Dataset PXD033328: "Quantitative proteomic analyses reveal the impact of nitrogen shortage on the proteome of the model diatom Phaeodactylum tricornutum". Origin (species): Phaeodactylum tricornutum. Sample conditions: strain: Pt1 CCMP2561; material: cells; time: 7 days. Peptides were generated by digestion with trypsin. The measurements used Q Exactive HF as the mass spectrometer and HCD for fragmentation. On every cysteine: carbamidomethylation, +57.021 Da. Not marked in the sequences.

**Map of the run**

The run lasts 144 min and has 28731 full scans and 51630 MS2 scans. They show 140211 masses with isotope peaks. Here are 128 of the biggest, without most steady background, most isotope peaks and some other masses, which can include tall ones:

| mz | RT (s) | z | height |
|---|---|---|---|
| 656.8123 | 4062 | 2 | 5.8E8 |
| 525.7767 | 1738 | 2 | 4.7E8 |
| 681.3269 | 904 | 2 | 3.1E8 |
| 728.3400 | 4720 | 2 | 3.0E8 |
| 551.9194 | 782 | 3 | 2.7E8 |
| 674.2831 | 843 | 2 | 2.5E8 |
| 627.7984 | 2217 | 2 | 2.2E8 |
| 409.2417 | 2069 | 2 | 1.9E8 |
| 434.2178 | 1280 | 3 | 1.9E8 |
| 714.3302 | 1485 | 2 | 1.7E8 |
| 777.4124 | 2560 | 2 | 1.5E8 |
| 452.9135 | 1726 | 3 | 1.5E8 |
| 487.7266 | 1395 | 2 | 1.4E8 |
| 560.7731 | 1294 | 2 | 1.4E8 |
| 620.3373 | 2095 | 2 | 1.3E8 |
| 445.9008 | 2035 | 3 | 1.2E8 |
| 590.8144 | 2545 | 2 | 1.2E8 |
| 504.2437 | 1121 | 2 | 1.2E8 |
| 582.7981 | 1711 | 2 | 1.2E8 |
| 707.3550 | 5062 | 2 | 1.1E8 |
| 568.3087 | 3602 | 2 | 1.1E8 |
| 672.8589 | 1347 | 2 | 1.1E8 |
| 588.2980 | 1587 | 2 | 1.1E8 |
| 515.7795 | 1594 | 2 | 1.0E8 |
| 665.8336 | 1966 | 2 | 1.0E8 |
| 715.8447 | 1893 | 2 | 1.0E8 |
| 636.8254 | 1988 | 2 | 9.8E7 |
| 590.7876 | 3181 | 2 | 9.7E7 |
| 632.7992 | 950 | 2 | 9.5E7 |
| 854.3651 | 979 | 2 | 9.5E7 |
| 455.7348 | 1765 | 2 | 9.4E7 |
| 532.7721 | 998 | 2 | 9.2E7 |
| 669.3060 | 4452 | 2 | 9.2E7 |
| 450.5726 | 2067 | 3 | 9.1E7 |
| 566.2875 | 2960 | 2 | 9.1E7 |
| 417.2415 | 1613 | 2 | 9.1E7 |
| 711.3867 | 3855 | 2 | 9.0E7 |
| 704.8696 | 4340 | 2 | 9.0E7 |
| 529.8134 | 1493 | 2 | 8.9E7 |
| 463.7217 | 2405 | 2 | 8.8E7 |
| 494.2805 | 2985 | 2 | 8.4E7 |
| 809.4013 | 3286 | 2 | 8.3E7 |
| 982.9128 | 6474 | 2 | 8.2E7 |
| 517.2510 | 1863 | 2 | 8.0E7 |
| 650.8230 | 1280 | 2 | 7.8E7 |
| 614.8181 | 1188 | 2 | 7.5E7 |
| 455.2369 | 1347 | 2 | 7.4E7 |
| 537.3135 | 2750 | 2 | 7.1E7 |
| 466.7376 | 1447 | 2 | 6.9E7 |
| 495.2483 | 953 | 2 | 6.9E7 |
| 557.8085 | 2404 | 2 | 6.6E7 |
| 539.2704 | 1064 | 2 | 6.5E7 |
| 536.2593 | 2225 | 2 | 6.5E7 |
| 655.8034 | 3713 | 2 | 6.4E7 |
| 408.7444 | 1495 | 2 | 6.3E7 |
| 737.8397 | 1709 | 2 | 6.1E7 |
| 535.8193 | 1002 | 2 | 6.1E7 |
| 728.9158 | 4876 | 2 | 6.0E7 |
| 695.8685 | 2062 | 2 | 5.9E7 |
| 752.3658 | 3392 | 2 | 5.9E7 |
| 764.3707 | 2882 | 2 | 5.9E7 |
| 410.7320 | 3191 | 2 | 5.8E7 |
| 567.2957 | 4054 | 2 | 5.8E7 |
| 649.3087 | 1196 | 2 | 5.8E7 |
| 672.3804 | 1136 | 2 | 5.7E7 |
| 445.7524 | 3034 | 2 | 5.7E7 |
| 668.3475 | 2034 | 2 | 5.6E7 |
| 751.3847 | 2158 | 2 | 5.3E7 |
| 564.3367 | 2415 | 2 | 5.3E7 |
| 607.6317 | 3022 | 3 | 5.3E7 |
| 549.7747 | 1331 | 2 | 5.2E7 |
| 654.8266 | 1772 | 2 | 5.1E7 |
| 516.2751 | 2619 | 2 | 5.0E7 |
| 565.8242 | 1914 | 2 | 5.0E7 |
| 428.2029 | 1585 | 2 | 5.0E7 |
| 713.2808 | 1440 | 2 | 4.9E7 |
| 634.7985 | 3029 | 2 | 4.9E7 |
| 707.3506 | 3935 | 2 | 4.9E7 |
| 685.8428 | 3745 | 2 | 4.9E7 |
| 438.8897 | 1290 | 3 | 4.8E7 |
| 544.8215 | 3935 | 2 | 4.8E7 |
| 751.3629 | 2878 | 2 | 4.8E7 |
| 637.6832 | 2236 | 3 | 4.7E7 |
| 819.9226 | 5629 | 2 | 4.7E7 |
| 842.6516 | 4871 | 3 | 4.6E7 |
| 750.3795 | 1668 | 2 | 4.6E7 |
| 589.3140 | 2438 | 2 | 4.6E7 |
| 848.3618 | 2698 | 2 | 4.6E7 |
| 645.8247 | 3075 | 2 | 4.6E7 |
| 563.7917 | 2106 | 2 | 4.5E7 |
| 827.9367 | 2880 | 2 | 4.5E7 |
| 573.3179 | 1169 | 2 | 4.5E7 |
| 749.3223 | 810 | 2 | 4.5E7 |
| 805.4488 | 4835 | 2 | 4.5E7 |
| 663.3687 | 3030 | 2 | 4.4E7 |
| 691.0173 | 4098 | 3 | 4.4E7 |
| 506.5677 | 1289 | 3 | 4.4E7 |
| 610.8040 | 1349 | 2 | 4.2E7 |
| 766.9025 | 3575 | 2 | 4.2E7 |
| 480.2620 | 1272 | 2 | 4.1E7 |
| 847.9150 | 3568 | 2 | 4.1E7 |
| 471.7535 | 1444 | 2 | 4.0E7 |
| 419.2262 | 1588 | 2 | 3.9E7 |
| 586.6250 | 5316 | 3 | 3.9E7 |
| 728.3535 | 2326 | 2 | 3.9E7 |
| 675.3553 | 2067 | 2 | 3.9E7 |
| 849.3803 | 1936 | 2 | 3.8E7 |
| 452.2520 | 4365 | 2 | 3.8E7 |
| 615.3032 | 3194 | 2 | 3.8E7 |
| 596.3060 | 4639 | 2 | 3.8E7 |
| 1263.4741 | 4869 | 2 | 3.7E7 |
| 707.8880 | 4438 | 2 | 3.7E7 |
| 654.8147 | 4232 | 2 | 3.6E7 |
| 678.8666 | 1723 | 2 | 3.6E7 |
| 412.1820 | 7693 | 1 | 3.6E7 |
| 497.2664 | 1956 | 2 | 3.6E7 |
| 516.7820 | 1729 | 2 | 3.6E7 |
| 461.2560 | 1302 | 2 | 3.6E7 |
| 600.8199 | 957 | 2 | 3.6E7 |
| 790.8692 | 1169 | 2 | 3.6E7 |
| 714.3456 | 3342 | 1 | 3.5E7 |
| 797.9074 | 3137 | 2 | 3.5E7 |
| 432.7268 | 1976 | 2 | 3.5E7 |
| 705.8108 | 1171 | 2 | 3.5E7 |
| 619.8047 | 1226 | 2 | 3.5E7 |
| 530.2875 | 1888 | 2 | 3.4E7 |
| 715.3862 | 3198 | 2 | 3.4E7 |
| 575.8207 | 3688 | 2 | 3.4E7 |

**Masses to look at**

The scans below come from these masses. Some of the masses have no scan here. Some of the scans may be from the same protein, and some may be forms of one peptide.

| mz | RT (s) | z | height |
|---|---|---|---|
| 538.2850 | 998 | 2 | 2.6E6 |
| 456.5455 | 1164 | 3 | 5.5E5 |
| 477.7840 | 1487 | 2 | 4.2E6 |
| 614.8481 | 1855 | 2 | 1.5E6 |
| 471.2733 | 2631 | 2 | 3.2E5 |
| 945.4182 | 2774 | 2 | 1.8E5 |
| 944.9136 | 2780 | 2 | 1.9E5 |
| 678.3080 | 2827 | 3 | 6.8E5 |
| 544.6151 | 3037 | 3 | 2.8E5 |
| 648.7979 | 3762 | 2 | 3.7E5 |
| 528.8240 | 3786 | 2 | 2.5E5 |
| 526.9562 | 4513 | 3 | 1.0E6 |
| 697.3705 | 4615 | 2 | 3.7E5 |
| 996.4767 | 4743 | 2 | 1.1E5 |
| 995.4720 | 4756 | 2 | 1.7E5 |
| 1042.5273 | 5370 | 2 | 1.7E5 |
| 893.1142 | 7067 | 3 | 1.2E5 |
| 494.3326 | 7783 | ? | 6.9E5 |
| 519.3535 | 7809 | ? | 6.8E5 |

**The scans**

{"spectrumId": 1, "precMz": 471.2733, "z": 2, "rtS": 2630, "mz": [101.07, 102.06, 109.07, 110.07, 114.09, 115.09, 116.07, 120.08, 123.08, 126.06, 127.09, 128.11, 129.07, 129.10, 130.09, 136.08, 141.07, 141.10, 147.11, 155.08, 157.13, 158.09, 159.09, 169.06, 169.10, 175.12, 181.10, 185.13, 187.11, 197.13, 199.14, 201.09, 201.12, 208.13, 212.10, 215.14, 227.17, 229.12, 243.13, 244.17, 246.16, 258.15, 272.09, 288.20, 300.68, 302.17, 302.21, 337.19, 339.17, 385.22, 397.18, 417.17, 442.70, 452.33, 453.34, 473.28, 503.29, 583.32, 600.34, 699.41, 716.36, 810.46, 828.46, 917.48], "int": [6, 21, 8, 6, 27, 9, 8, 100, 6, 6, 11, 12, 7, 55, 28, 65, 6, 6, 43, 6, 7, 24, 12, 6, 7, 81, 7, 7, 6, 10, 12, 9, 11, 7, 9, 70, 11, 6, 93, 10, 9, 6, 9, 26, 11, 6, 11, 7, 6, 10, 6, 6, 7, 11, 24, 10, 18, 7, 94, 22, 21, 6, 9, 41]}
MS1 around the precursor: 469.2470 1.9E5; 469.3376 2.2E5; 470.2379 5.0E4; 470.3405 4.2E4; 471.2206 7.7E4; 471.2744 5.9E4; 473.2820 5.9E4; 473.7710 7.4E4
Fragment ions: y1 175.12 | y4 503.29 | y5 600.34 | y5++ 300.68 | y6 699.41 | y7 828.46 | b2 243.13 | y1-NH3 158.09 | y5-NH3 583.32 | a2 215.14 | Imm-E 102.06
First choice: IEVPNLTR (very high)
Source protein: Kinesin-like protein (Pt-KIF5, B7FU15)

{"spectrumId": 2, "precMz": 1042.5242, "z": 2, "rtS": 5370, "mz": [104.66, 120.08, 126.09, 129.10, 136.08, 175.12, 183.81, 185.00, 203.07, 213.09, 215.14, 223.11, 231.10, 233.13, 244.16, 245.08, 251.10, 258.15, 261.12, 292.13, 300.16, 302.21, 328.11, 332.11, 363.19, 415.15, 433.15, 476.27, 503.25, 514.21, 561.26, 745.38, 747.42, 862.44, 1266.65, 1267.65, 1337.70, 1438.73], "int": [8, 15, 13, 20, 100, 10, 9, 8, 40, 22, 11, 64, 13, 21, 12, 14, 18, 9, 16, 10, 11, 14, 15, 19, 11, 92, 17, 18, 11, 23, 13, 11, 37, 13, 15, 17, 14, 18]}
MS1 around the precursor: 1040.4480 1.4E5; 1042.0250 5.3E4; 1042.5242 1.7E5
Fragment ions: y3 363.19 | y4 476.27 | y7 747.42 | y8 862.44 | y11 1266.65 | y12 1337.70 | y13 1438.73 | b2 203.07 | b3 332.11 | b4 433.15 | y1-H2O 129.10 | y2-H2O 258.15 | b4-H2O 415.15 | b5-H2O 514.21 | int(ET-H2O) 213.09 | int(LT) 215.14 | int(ET) 231.10 | int(DE) 245.08 | int(YQ) 292.13 | Imm-Y 136.08 | y11 iso1 1267.65
First choice: SDETVLTAYQIDGTILSEK as its M+1 isotope (very high)
Source protein: Metallo-beta-lactamase domain-containing protein (PTTT1_LOCUS55625, A0A8J9XAX5)

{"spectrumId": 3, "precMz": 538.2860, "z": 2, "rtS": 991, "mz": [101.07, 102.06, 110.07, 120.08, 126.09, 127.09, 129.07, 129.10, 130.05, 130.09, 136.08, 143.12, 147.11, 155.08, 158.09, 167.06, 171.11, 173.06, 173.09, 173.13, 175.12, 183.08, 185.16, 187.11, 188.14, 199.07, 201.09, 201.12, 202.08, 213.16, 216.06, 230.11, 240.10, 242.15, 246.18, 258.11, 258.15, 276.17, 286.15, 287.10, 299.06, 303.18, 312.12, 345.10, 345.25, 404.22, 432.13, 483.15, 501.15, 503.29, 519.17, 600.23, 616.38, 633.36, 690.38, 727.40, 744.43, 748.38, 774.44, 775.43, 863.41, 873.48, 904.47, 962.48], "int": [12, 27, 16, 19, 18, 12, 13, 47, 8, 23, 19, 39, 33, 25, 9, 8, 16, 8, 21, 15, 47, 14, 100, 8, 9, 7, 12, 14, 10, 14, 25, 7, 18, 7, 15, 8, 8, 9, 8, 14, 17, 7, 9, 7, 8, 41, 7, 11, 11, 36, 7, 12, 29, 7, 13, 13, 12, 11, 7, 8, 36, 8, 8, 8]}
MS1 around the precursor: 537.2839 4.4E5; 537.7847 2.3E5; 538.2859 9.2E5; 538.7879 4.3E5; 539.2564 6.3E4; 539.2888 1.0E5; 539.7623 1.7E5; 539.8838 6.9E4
Fragment ions: y1 147.11 | y2 246.18 | y3 345.25 | y6 633.36 | y7 748.38 | y8 863.41 | y9 962.48 | b2 213.16 | y1-H2O 129.10 | y1-NH3 130.09 | a2 185.16 | int(DDN) 345.10 | int(DDNS) 432.13
First choice: LVDDNSSVVK (very high)
Source protein: Ornithine aminotransferase (OAT, B7G0H9)

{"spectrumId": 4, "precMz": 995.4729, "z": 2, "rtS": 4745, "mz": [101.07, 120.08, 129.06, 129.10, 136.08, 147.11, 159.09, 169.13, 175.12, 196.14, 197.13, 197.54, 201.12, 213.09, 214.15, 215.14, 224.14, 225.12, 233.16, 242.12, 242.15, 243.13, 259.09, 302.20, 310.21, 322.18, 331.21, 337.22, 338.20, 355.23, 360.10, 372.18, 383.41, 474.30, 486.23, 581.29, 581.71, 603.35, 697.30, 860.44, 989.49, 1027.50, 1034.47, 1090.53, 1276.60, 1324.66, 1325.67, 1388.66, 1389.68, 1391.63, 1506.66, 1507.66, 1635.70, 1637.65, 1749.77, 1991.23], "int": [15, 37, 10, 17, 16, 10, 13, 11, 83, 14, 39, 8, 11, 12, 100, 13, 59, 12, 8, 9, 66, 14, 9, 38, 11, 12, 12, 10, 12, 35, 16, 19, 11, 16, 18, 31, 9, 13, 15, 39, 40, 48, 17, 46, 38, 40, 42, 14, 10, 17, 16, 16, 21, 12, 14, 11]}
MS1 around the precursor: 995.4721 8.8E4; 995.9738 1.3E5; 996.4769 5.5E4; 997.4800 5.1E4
Fragment ions: y1 175.12 | y4 474.30 | y5 603.35 | y7 860.44 | y8 989.49 | y9 1090.53 | y10 1276.60 | y11 1391.63 | y12 1506.66 | y13 1635.70 | b2 242.15 | b3 355.23 | b2-H2O 224.14 | b2-NH3 225.12 | b3-H2O 337.22 | b3-NH3 338.20 | b5-H2O 581.29 | b6-NH3 697.30 | a1 101.07 | a2 214.15 | int(SL) 201.12 | int(IE-CO) 215.14 | int(IE) 243.13 | int(EE) 259.09 | int(EDD) 360.10 | Imm-W 159.09 | y12 iso1 1507.66
First choice: QLIEDDWTEQEESLVR (very high)
Source protein: Metallo-beta-lactamase domain-containing protein (PTTT1_LOCUS55625, A0A8J9XAX5)

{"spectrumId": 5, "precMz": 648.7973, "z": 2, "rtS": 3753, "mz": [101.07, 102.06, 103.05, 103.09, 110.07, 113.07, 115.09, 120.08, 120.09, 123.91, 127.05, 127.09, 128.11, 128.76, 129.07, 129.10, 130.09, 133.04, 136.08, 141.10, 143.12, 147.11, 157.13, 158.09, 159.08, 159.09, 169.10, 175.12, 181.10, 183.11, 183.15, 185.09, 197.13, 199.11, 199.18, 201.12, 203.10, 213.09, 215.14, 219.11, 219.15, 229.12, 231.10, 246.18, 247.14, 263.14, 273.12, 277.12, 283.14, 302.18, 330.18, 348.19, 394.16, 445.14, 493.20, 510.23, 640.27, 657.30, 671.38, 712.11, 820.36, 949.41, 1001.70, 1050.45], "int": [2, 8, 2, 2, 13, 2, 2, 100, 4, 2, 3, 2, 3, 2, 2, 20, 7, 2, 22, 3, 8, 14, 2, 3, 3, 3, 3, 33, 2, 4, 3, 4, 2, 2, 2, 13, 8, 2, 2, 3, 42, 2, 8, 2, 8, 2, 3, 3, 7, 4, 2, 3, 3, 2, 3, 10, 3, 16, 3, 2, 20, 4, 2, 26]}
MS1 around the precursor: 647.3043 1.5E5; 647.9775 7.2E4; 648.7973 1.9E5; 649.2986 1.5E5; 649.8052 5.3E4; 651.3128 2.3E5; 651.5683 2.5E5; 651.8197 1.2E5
Fragment ions: y1 175.12 | y4 510.23 | y5 657.30 | y6 820.36 | y7 949.41 | y8 1050.45 | b2 247.14 | b3 348.19 | y1-NH3 158.09 | y2-NH3 273.12 | y4-NH3 493.20 | y5-NH3 640.27 | b3-H2O 330.18 | a2 219.15 | int(VT-H2O) 183.11 | int(VT) 201.12 | int(TE-CO) 203.10 | int(TE-H2O) 213.09 | int(TE) 231.10 | int(TEY) 394.16 | Imm-E 102.06 | Imm-F 120.08 | Imm-Y 136.08
First choice: FVTEYFGYDR (very high)
Source protein: Ornithine aminotransferase (OAT, B7G0H9)

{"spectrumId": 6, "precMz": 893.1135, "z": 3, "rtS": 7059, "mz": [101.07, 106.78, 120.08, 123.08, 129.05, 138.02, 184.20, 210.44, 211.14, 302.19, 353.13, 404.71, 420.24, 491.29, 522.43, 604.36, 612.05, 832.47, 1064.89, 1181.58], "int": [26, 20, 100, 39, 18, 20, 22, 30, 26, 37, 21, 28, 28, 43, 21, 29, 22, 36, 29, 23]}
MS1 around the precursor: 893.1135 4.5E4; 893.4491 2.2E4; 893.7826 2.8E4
Fragment ions: y4 420.24 | y5 491.29 | y6 604.36 | y8 832.47 | y21++ 1181.58 | int(PL) 211.14 | Imm-Q 101.07 | Imm-F 120.08
First choice: FAPPLTITEQETDECLDIIASSVK (low)
Source protein: Ornithine aminotransferase (OAT, B7G0H9), if the peptide is right

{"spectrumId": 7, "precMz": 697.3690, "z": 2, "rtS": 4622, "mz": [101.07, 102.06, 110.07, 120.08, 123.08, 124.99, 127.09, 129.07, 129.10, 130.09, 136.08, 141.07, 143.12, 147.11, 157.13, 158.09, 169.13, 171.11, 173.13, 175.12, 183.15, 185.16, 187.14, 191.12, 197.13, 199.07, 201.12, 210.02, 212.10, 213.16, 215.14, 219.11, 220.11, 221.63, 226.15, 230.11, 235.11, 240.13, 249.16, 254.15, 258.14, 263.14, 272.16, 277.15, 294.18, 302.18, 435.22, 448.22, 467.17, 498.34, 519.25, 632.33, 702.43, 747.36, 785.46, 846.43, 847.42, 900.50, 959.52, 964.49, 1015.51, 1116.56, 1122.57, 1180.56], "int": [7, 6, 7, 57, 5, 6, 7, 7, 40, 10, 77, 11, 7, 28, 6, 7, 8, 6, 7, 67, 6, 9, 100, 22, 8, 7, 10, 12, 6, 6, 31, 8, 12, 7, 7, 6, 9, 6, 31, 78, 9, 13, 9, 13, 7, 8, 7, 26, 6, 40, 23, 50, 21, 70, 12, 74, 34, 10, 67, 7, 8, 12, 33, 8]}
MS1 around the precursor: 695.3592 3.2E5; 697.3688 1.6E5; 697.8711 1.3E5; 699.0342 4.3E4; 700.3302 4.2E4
Fragment ions: y1 175.12 | y4 448.22 | y5 519.25 | y6 632.33 | y7 747.36 | y8 846.43 | y9 959.52 | y10 1122.57 | b3 272.16 | b4 435.22 | y1-NH3 158.09 | b2-H2O 141.07 | b3-H2O 254.15 | int(AG-CO) 101.07 | int(AG) 129.07 | int(LV-CO) 185.16 | int(TL-CO) 187.14 | int(TL-H2O) 197.13 | int(LV) 213.16 | int(TL) 215.14 | int(LY-CO) 249.16 | int(LY) 277.15 | Imm-E 102.06 | Imm-Y 136.08
First choice: GTLYLVDLAGSER (very high)
Source protein: Kinesin-like protein (Pt-KIF5, B7FU15)

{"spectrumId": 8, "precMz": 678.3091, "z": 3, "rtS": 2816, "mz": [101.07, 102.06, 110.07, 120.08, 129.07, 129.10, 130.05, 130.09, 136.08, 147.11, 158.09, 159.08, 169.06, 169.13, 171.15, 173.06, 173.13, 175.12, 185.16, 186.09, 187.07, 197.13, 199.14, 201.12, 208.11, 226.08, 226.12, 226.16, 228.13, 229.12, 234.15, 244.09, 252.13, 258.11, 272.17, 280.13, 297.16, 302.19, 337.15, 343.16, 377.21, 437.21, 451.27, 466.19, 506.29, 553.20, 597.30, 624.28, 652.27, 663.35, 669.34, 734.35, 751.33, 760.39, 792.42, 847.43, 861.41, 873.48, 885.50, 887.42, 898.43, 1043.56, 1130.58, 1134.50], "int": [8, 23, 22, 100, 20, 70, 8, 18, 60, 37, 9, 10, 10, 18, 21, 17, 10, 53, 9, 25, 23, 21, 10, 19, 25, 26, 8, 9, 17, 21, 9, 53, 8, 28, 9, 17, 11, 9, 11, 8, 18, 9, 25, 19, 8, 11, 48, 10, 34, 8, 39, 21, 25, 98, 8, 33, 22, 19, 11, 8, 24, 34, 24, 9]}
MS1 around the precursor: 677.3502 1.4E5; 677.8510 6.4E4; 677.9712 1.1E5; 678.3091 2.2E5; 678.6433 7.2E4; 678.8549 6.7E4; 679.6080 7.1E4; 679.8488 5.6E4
Fragment ions: y1 175.12 | y3 377.21 | y5 597.30 | y7 861.41 | y10 1134.50 | b2 244.09 | b5 553.20 | b6 652.27 | b7 751.33 | y1-NH3 158.09 | b2-H2O 226.08 | a6 624.28 | Imm-Q 101.07 | Imm-H 110.07 | Imm-F 120.08 | Imm-Y 136.08
First choice: DQHDGVVFTGDTYGYTTR as its M+1 isotope (very high)
Source protein: Metallo-beta-lactamase domain-containing protein (PTTT1_LOCUS55625, A0A8J9XAX5)

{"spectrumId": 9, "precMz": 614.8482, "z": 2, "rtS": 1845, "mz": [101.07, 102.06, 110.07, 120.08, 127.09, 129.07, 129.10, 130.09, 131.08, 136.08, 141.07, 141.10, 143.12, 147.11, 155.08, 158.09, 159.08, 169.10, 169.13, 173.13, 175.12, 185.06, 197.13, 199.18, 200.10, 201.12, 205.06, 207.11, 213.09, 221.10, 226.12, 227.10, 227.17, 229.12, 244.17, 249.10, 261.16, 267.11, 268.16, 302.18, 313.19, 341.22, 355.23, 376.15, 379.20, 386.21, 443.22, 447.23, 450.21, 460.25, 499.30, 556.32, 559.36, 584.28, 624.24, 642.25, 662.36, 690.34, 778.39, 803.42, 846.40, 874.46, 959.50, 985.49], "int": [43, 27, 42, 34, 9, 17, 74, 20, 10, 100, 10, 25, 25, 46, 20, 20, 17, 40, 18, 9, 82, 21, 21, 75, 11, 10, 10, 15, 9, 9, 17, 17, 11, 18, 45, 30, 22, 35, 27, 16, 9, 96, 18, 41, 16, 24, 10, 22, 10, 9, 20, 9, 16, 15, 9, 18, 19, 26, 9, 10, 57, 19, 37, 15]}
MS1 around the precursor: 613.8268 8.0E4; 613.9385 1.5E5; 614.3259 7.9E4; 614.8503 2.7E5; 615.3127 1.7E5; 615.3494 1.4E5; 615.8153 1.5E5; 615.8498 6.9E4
Fragment ions: y1 147.11 | y2 261.16 | y4 460.25 | y6 690.34 | y7 803.42 | y8 874.46 | b2 227.17 | b3 355.23 | y1-H2O 129.10 | y1-NH3 130.09 | y4-NH3 443.22 | y9-NH3 985.49 | a2 199.18 | Imm-Q 101.07 | Imm-E 102.06
First choice: LIQALTEQANK (very high)
Source protein: Ornithine aminotransferase (OAT, B7G0H9)

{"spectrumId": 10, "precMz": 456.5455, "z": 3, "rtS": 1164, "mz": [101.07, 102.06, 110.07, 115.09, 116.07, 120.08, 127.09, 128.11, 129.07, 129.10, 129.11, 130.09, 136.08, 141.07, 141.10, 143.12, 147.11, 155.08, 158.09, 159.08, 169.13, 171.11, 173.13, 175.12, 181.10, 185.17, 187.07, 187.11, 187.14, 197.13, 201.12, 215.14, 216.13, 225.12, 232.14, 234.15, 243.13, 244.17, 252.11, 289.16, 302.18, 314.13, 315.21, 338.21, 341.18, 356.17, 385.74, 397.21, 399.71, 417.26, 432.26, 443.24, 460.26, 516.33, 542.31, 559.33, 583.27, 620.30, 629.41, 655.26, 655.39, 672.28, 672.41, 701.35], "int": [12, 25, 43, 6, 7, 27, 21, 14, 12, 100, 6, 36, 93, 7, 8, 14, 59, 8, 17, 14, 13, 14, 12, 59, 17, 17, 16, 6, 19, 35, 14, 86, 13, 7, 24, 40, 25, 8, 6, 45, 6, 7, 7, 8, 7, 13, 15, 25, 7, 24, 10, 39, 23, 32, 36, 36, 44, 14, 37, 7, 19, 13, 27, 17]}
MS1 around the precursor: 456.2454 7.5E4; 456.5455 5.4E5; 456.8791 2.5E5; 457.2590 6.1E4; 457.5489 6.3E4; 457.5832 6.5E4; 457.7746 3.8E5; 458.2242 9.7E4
Fragment ions: y1 147.11 | y2 234.15 | y3 397.21 | y5 583.27 | b3 356.17 | b6 672.28 | y1-H2O 129.10 | y1-NH3 130.09 | y2-H2O 216.13 | Imm-E 102.06 | Imm-H 110.07 | Imm-F 120.08 | Imm-Y 136.08
First choice: AFHNDSLGEYSK (very high)
Source protein: Ornithine aminotransferase (OAT, B7G0H9)

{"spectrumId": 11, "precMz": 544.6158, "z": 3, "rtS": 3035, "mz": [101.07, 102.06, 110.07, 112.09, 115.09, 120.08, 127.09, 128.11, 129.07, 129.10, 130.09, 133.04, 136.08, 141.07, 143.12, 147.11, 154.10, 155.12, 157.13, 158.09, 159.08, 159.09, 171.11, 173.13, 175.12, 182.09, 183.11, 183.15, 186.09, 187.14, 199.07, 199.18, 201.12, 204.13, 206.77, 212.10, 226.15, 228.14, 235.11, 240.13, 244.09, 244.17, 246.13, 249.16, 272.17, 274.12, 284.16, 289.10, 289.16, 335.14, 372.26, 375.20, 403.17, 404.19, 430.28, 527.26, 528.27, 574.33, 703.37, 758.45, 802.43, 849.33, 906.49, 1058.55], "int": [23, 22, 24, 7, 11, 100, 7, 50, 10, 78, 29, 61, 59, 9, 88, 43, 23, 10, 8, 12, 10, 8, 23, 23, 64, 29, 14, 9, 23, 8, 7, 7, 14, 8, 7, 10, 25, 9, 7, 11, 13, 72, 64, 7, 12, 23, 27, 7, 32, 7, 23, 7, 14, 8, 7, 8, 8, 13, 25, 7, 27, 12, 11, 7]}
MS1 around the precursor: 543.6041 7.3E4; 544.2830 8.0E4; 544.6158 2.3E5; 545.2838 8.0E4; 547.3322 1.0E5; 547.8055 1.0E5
Fragment ions: y1 147.11 | y2 244.17 | y3 372.26 | y6 758.45 | y9 1058.55 | b2 171.11 | y1-H2O 129.10 | y1-NH3 130.09 | y2-H2O 226.15 | a2 143.12 | Imm-E 102.06 | Imm-C(cam) 133.04
First choice: GLCLENGECLIKPK as its M+1 isotope (high)
Source protein: peptidylprolyl isomerase (PTTT1_LOCUS37537, A0A8J9X628)

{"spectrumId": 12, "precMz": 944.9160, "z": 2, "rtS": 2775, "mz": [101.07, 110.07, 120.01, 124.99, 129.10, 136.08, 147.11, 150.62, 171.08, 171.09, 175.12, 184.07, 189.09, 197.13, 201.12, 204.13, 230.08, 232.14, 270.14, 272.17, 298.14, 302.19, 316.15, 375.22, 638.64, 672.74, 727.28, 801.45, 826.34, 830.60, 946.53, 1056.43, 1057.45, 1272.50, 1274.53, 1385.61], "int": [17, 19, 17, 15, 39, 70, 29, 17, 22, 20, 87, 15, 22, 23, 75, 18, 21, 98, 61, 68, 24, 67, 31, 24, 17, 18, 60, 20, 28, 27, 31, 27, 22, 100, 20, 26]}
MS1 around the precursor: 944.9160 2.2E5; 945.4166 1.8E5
Fragment ions: y1 175.12 | y2 232.14 | y6 727.28 | y7 826.34 | y9 1056.43 | y11 1272.50 | y12 1385.61 | b2 189.09 | b2-H2O 171.08 | b3-H2O 270.14 | int(TV) 201.12 | int(VES-H2O) 298.14 | int(VES) 316.15 | Imm-Y 136.08
First choice: STVESLSETEVGCYDGR (very high)
Source protein: Kinesin-like protein (Pt-KIF5, B7FU15)

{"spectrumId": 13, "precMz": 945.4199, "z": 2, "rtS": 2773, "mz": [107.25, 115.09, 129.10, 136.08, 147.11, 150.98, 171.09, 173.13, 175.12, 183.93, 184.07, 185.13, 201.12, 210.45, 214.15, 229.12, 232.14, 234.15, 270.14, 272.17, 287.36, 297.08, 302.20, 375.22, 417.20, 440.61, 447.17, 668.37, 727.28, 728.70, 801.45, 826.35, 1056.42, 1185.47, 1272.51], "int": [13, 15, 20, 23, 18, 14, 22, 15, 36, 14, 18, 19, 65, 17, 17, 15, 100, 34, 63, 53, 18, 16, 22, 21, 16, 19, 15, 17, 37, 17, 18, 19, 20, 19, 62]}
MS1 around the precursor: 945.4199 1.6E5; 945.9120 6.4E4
Fragment ions: y1 175.12 | y2 232.14 | y6 727.28 | y7 826.35 | y9 1056.42 | y10 1185.47 | y11 1272.51 | b4 417.20 | b3-H2O 270.14 | int(TV-CO) 173.13 | int(TV) 201.12 | int(VE) 229.12 | int(SETE) 447.17 | Imm-Y 136.08
First choice: STVESLSETEVGCYDGR as its M+1 isotope (very high)
Source protein: Kinesin-like protein (Pt-KIF5, B7FU15)

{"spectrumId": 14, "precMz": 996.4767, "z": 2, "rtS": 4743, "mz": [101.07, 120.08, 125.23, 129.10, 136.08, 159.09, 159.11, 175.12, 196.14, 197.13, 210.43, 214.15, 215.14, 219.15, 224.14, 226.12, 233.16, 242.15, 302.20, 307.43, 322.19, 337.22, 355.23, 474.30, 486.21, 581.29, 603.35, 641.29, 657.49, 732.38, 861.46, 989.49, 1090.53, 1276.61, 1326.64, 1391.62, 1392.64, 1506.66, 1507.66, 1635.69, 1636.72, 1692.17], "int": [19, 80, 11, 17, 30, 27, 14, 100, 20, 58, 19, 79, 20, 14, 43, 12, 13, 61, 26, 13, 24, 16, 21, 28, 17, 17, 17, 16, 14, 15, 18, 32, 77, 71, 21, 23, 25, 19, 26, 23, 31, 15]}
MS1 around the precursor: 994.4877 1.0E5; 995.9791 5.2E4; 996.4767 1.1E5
Fragment ions: y1 175.12 | y4 474.30 | y5 603.35 | y6 732.38 | y8 989.49 | y9 1090.53 | y10 1276.61 | y11 1391.62 | y12 1506.66 | y13 1635.69 | b2 242.15 | b3 355.23 | b2-H2O 224.14 | b3-H2O 337.22 | b5-H2O 581.29 | a1 101.07 | a2 214.15 | Imm-W 159.09 | y11 iso1 1392.64 | y12 iso1 1507.66
First choice: QLIEDDWTEQEESLVR as its M+2 isotope (very high)
Source protein: Metallo-beta-lactamase domain-containing protein (PTTT1_LOCUS55625, A0A8J9XAX5)

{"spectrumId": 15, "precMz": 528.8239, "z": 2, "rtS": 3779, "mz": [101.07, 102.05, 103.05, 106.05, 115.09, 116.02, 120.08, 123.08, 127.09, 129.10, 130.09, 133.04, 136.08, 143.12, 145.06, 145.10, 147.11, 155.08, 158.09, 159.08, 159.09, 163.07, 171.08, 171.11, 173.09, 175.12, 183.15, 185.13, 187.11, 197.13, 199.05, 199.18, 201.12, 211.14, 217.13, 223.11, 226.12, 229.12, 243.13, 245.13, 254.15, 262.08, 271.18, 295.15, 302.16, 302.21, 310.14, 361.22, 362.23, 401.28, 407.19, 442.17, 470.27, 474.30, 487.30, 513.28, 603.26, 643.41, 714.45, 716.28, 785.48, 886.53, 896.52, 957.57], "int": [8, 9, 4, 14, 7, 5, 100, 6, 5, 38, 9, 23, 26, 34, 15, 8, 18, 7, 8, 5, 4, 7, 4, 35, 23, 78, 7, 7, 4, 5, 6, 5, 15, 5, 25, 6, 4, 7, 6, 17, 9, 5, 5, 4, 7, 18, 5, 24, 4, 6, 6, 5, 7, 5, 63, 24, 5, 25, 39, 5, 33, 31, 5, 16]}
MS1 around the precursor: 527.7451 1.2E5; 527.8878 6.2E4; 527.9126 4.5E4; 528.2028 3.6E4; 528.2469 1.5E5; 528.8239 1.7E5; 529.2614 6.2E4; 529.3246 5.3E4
Fragment ions: y1 175.12 | y3 401.28 | y5 643.41 | y6 714.45 | y7 785.48 | y8 886.53 | y9 957.57 | b2 171.11 | y1-NH3 158.09 | y2-NH3 271.18 | b3-H2O 254.15 | a2 143.12 | Imm-E 102.05
First choice: VATAALEILR (very high)
Source protein: Ornithine aminotransferase (OAT, B7G0H9)

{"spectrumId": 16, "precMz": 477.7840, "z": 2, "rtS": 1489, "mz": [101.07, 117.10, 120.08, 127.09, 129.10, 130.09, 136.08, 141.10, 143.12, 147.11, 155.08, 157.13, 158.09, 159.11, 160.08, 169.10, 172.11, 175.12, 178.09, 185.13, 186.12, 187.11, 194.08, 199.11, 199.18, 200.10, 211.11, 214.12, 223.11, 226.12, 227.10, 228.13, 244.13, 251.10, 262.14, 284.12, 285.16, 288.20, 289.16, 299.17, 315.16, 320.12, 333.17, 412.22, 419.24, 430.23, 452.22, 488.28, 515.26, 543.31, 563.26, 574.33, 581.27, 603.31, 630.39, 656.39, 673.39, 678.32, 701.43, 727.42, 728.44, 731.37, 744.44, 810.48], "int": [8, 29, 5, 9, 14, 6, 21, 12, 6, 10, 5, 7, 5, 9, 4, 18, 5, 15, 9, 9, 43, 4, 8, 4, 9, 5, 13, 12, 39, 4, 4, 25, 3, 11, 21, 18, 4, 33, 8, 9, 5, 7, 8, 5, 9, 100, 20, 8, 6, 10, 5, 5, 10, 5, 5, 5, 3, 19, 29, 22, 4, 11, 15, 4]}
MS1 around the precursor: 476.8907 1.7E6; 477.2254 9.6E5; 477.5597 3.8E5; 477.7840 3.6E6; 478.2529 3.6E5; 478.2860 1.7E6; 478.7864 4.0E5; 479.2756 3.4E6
Fragment ions: y1 147.11 | y2 262.14 | y3 333.17 | y4 430.23 | y5 543.31 | b2 228.13 | b3 299.17 | y1-H2O 129.10 | y1-NH3 130.09 | y2-H2O 244.13 | y3-H2O 315.16 | y4-H2O 412.22 | y8-H2O++ 419.24 | b2-NH3 211.11 | int(PAD) 284.12 | Imm-Q 101.07
First choice: VQAIIPADK (very high)
Source protein: peptidylprolyl isomerase (PTTT1_LOCUS37537, A0A8J9X628)

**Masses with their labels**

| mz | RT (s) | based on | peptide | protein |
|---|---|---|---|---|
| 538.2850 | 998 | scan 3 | LVDDNSSVVK | OAT |
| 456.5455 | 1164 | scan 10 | AFHNDSLGEYSK | OAT |
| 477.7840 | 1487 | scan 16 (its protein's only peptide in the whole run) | VQAIIPADK | peptidylprolyl isomerase (A0A8J9X628) (rests on one peptide) |
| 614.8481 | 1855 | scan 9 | LIQALTEQANK | OAT |
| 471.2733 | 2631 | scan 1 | IEVPNLTR | Pt-KIF5 |
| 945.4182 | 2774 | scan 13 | STVESLSETEVGCYDGR as its M+1 isotope | Pt-KIF5 |
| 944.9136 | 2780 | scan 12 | STVESLSETEVGCYDGR | Pt-KIF5 |
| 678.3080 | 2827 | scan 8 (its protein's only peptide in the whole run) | DQHDGVVFTGDTYGYTTR as its M+1 isotope | Metallo-beta-lactamase domain-containing protein (A0A8J9XAX5) (rests on one peptide) |
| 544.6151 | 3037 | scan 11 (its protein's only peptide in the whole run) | GLCLENGECLIKPK as its M+1 isotope | peptidylprolyl isomerase (A0A8J9X628) (rests on one peptide) |
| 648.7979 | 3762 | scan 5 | FVTEYFGYDR | OAT |
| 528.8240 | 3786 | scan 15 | VATAALEILR | OAT |
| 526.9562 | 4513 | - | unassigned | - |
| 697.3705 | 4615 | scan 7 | GTLYLVDLAGSER | Pt-KIF5 |
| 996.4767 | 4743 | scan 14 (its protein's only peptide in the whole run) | QLIEDDWTEQEESLVR as its M+2 isotope | Metallo-beta-lactamase domain-containing protein (A0A8J9XAX5) (rests on one peptide) |
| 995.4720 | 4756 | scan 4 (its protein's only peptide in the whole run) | QLIEDDWTEQEESLVR | Metallo-beta-lactamase domain-containing protein (A0A8J9XAX5) (rests on one peptide) |
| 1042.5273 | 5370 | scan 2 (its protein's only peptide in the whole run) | SDETVLTAYQIDGTILSEK as its M+1 isotope | Metallo-beta-lactamase domain-containing protein (A0A8J9XAX5) (rests on one peptide) |
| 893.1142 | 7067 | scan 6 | FAPPLTITEQETDECLDIIASSVK (uncertain) | OAT, if the peptide is right |
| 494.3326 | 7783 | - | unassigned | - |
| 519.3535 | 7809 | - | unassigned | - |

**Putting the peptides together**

- Scans 1, 7, 12 and 13: 3 peptides of Kinesin-like protein (Pt-KIF5, B7FU15). These scans cover residues 28-44, 183-190 and 244-256 of its 359 residues.
- Scans 2, 4, 8 and 14: 3 peptides of Metallo-beta-lactamase domain-containing protein (PTTT1_LOCUS55625, A0A8J9XAX5). These scans cover residues 70-85, 220-238 and 272-289 of its 363 residues.
- Scans 3, 5, 9, 10 and 15: 5 peptides of Ornithine aminotransferase (OAT, B7G0H9). These scans cover residues 95-105, 112-133, 332-341 and 363-372 of its 448 residues. Scan 6 may belong here too.
- Scans 11 and 16: 2 peptides of peptidylprolyl isomerase (PTTT1_LOCUS37537, A0A8J9X628). These scans cover residues 78-86 and 92-105 of its 114 residues.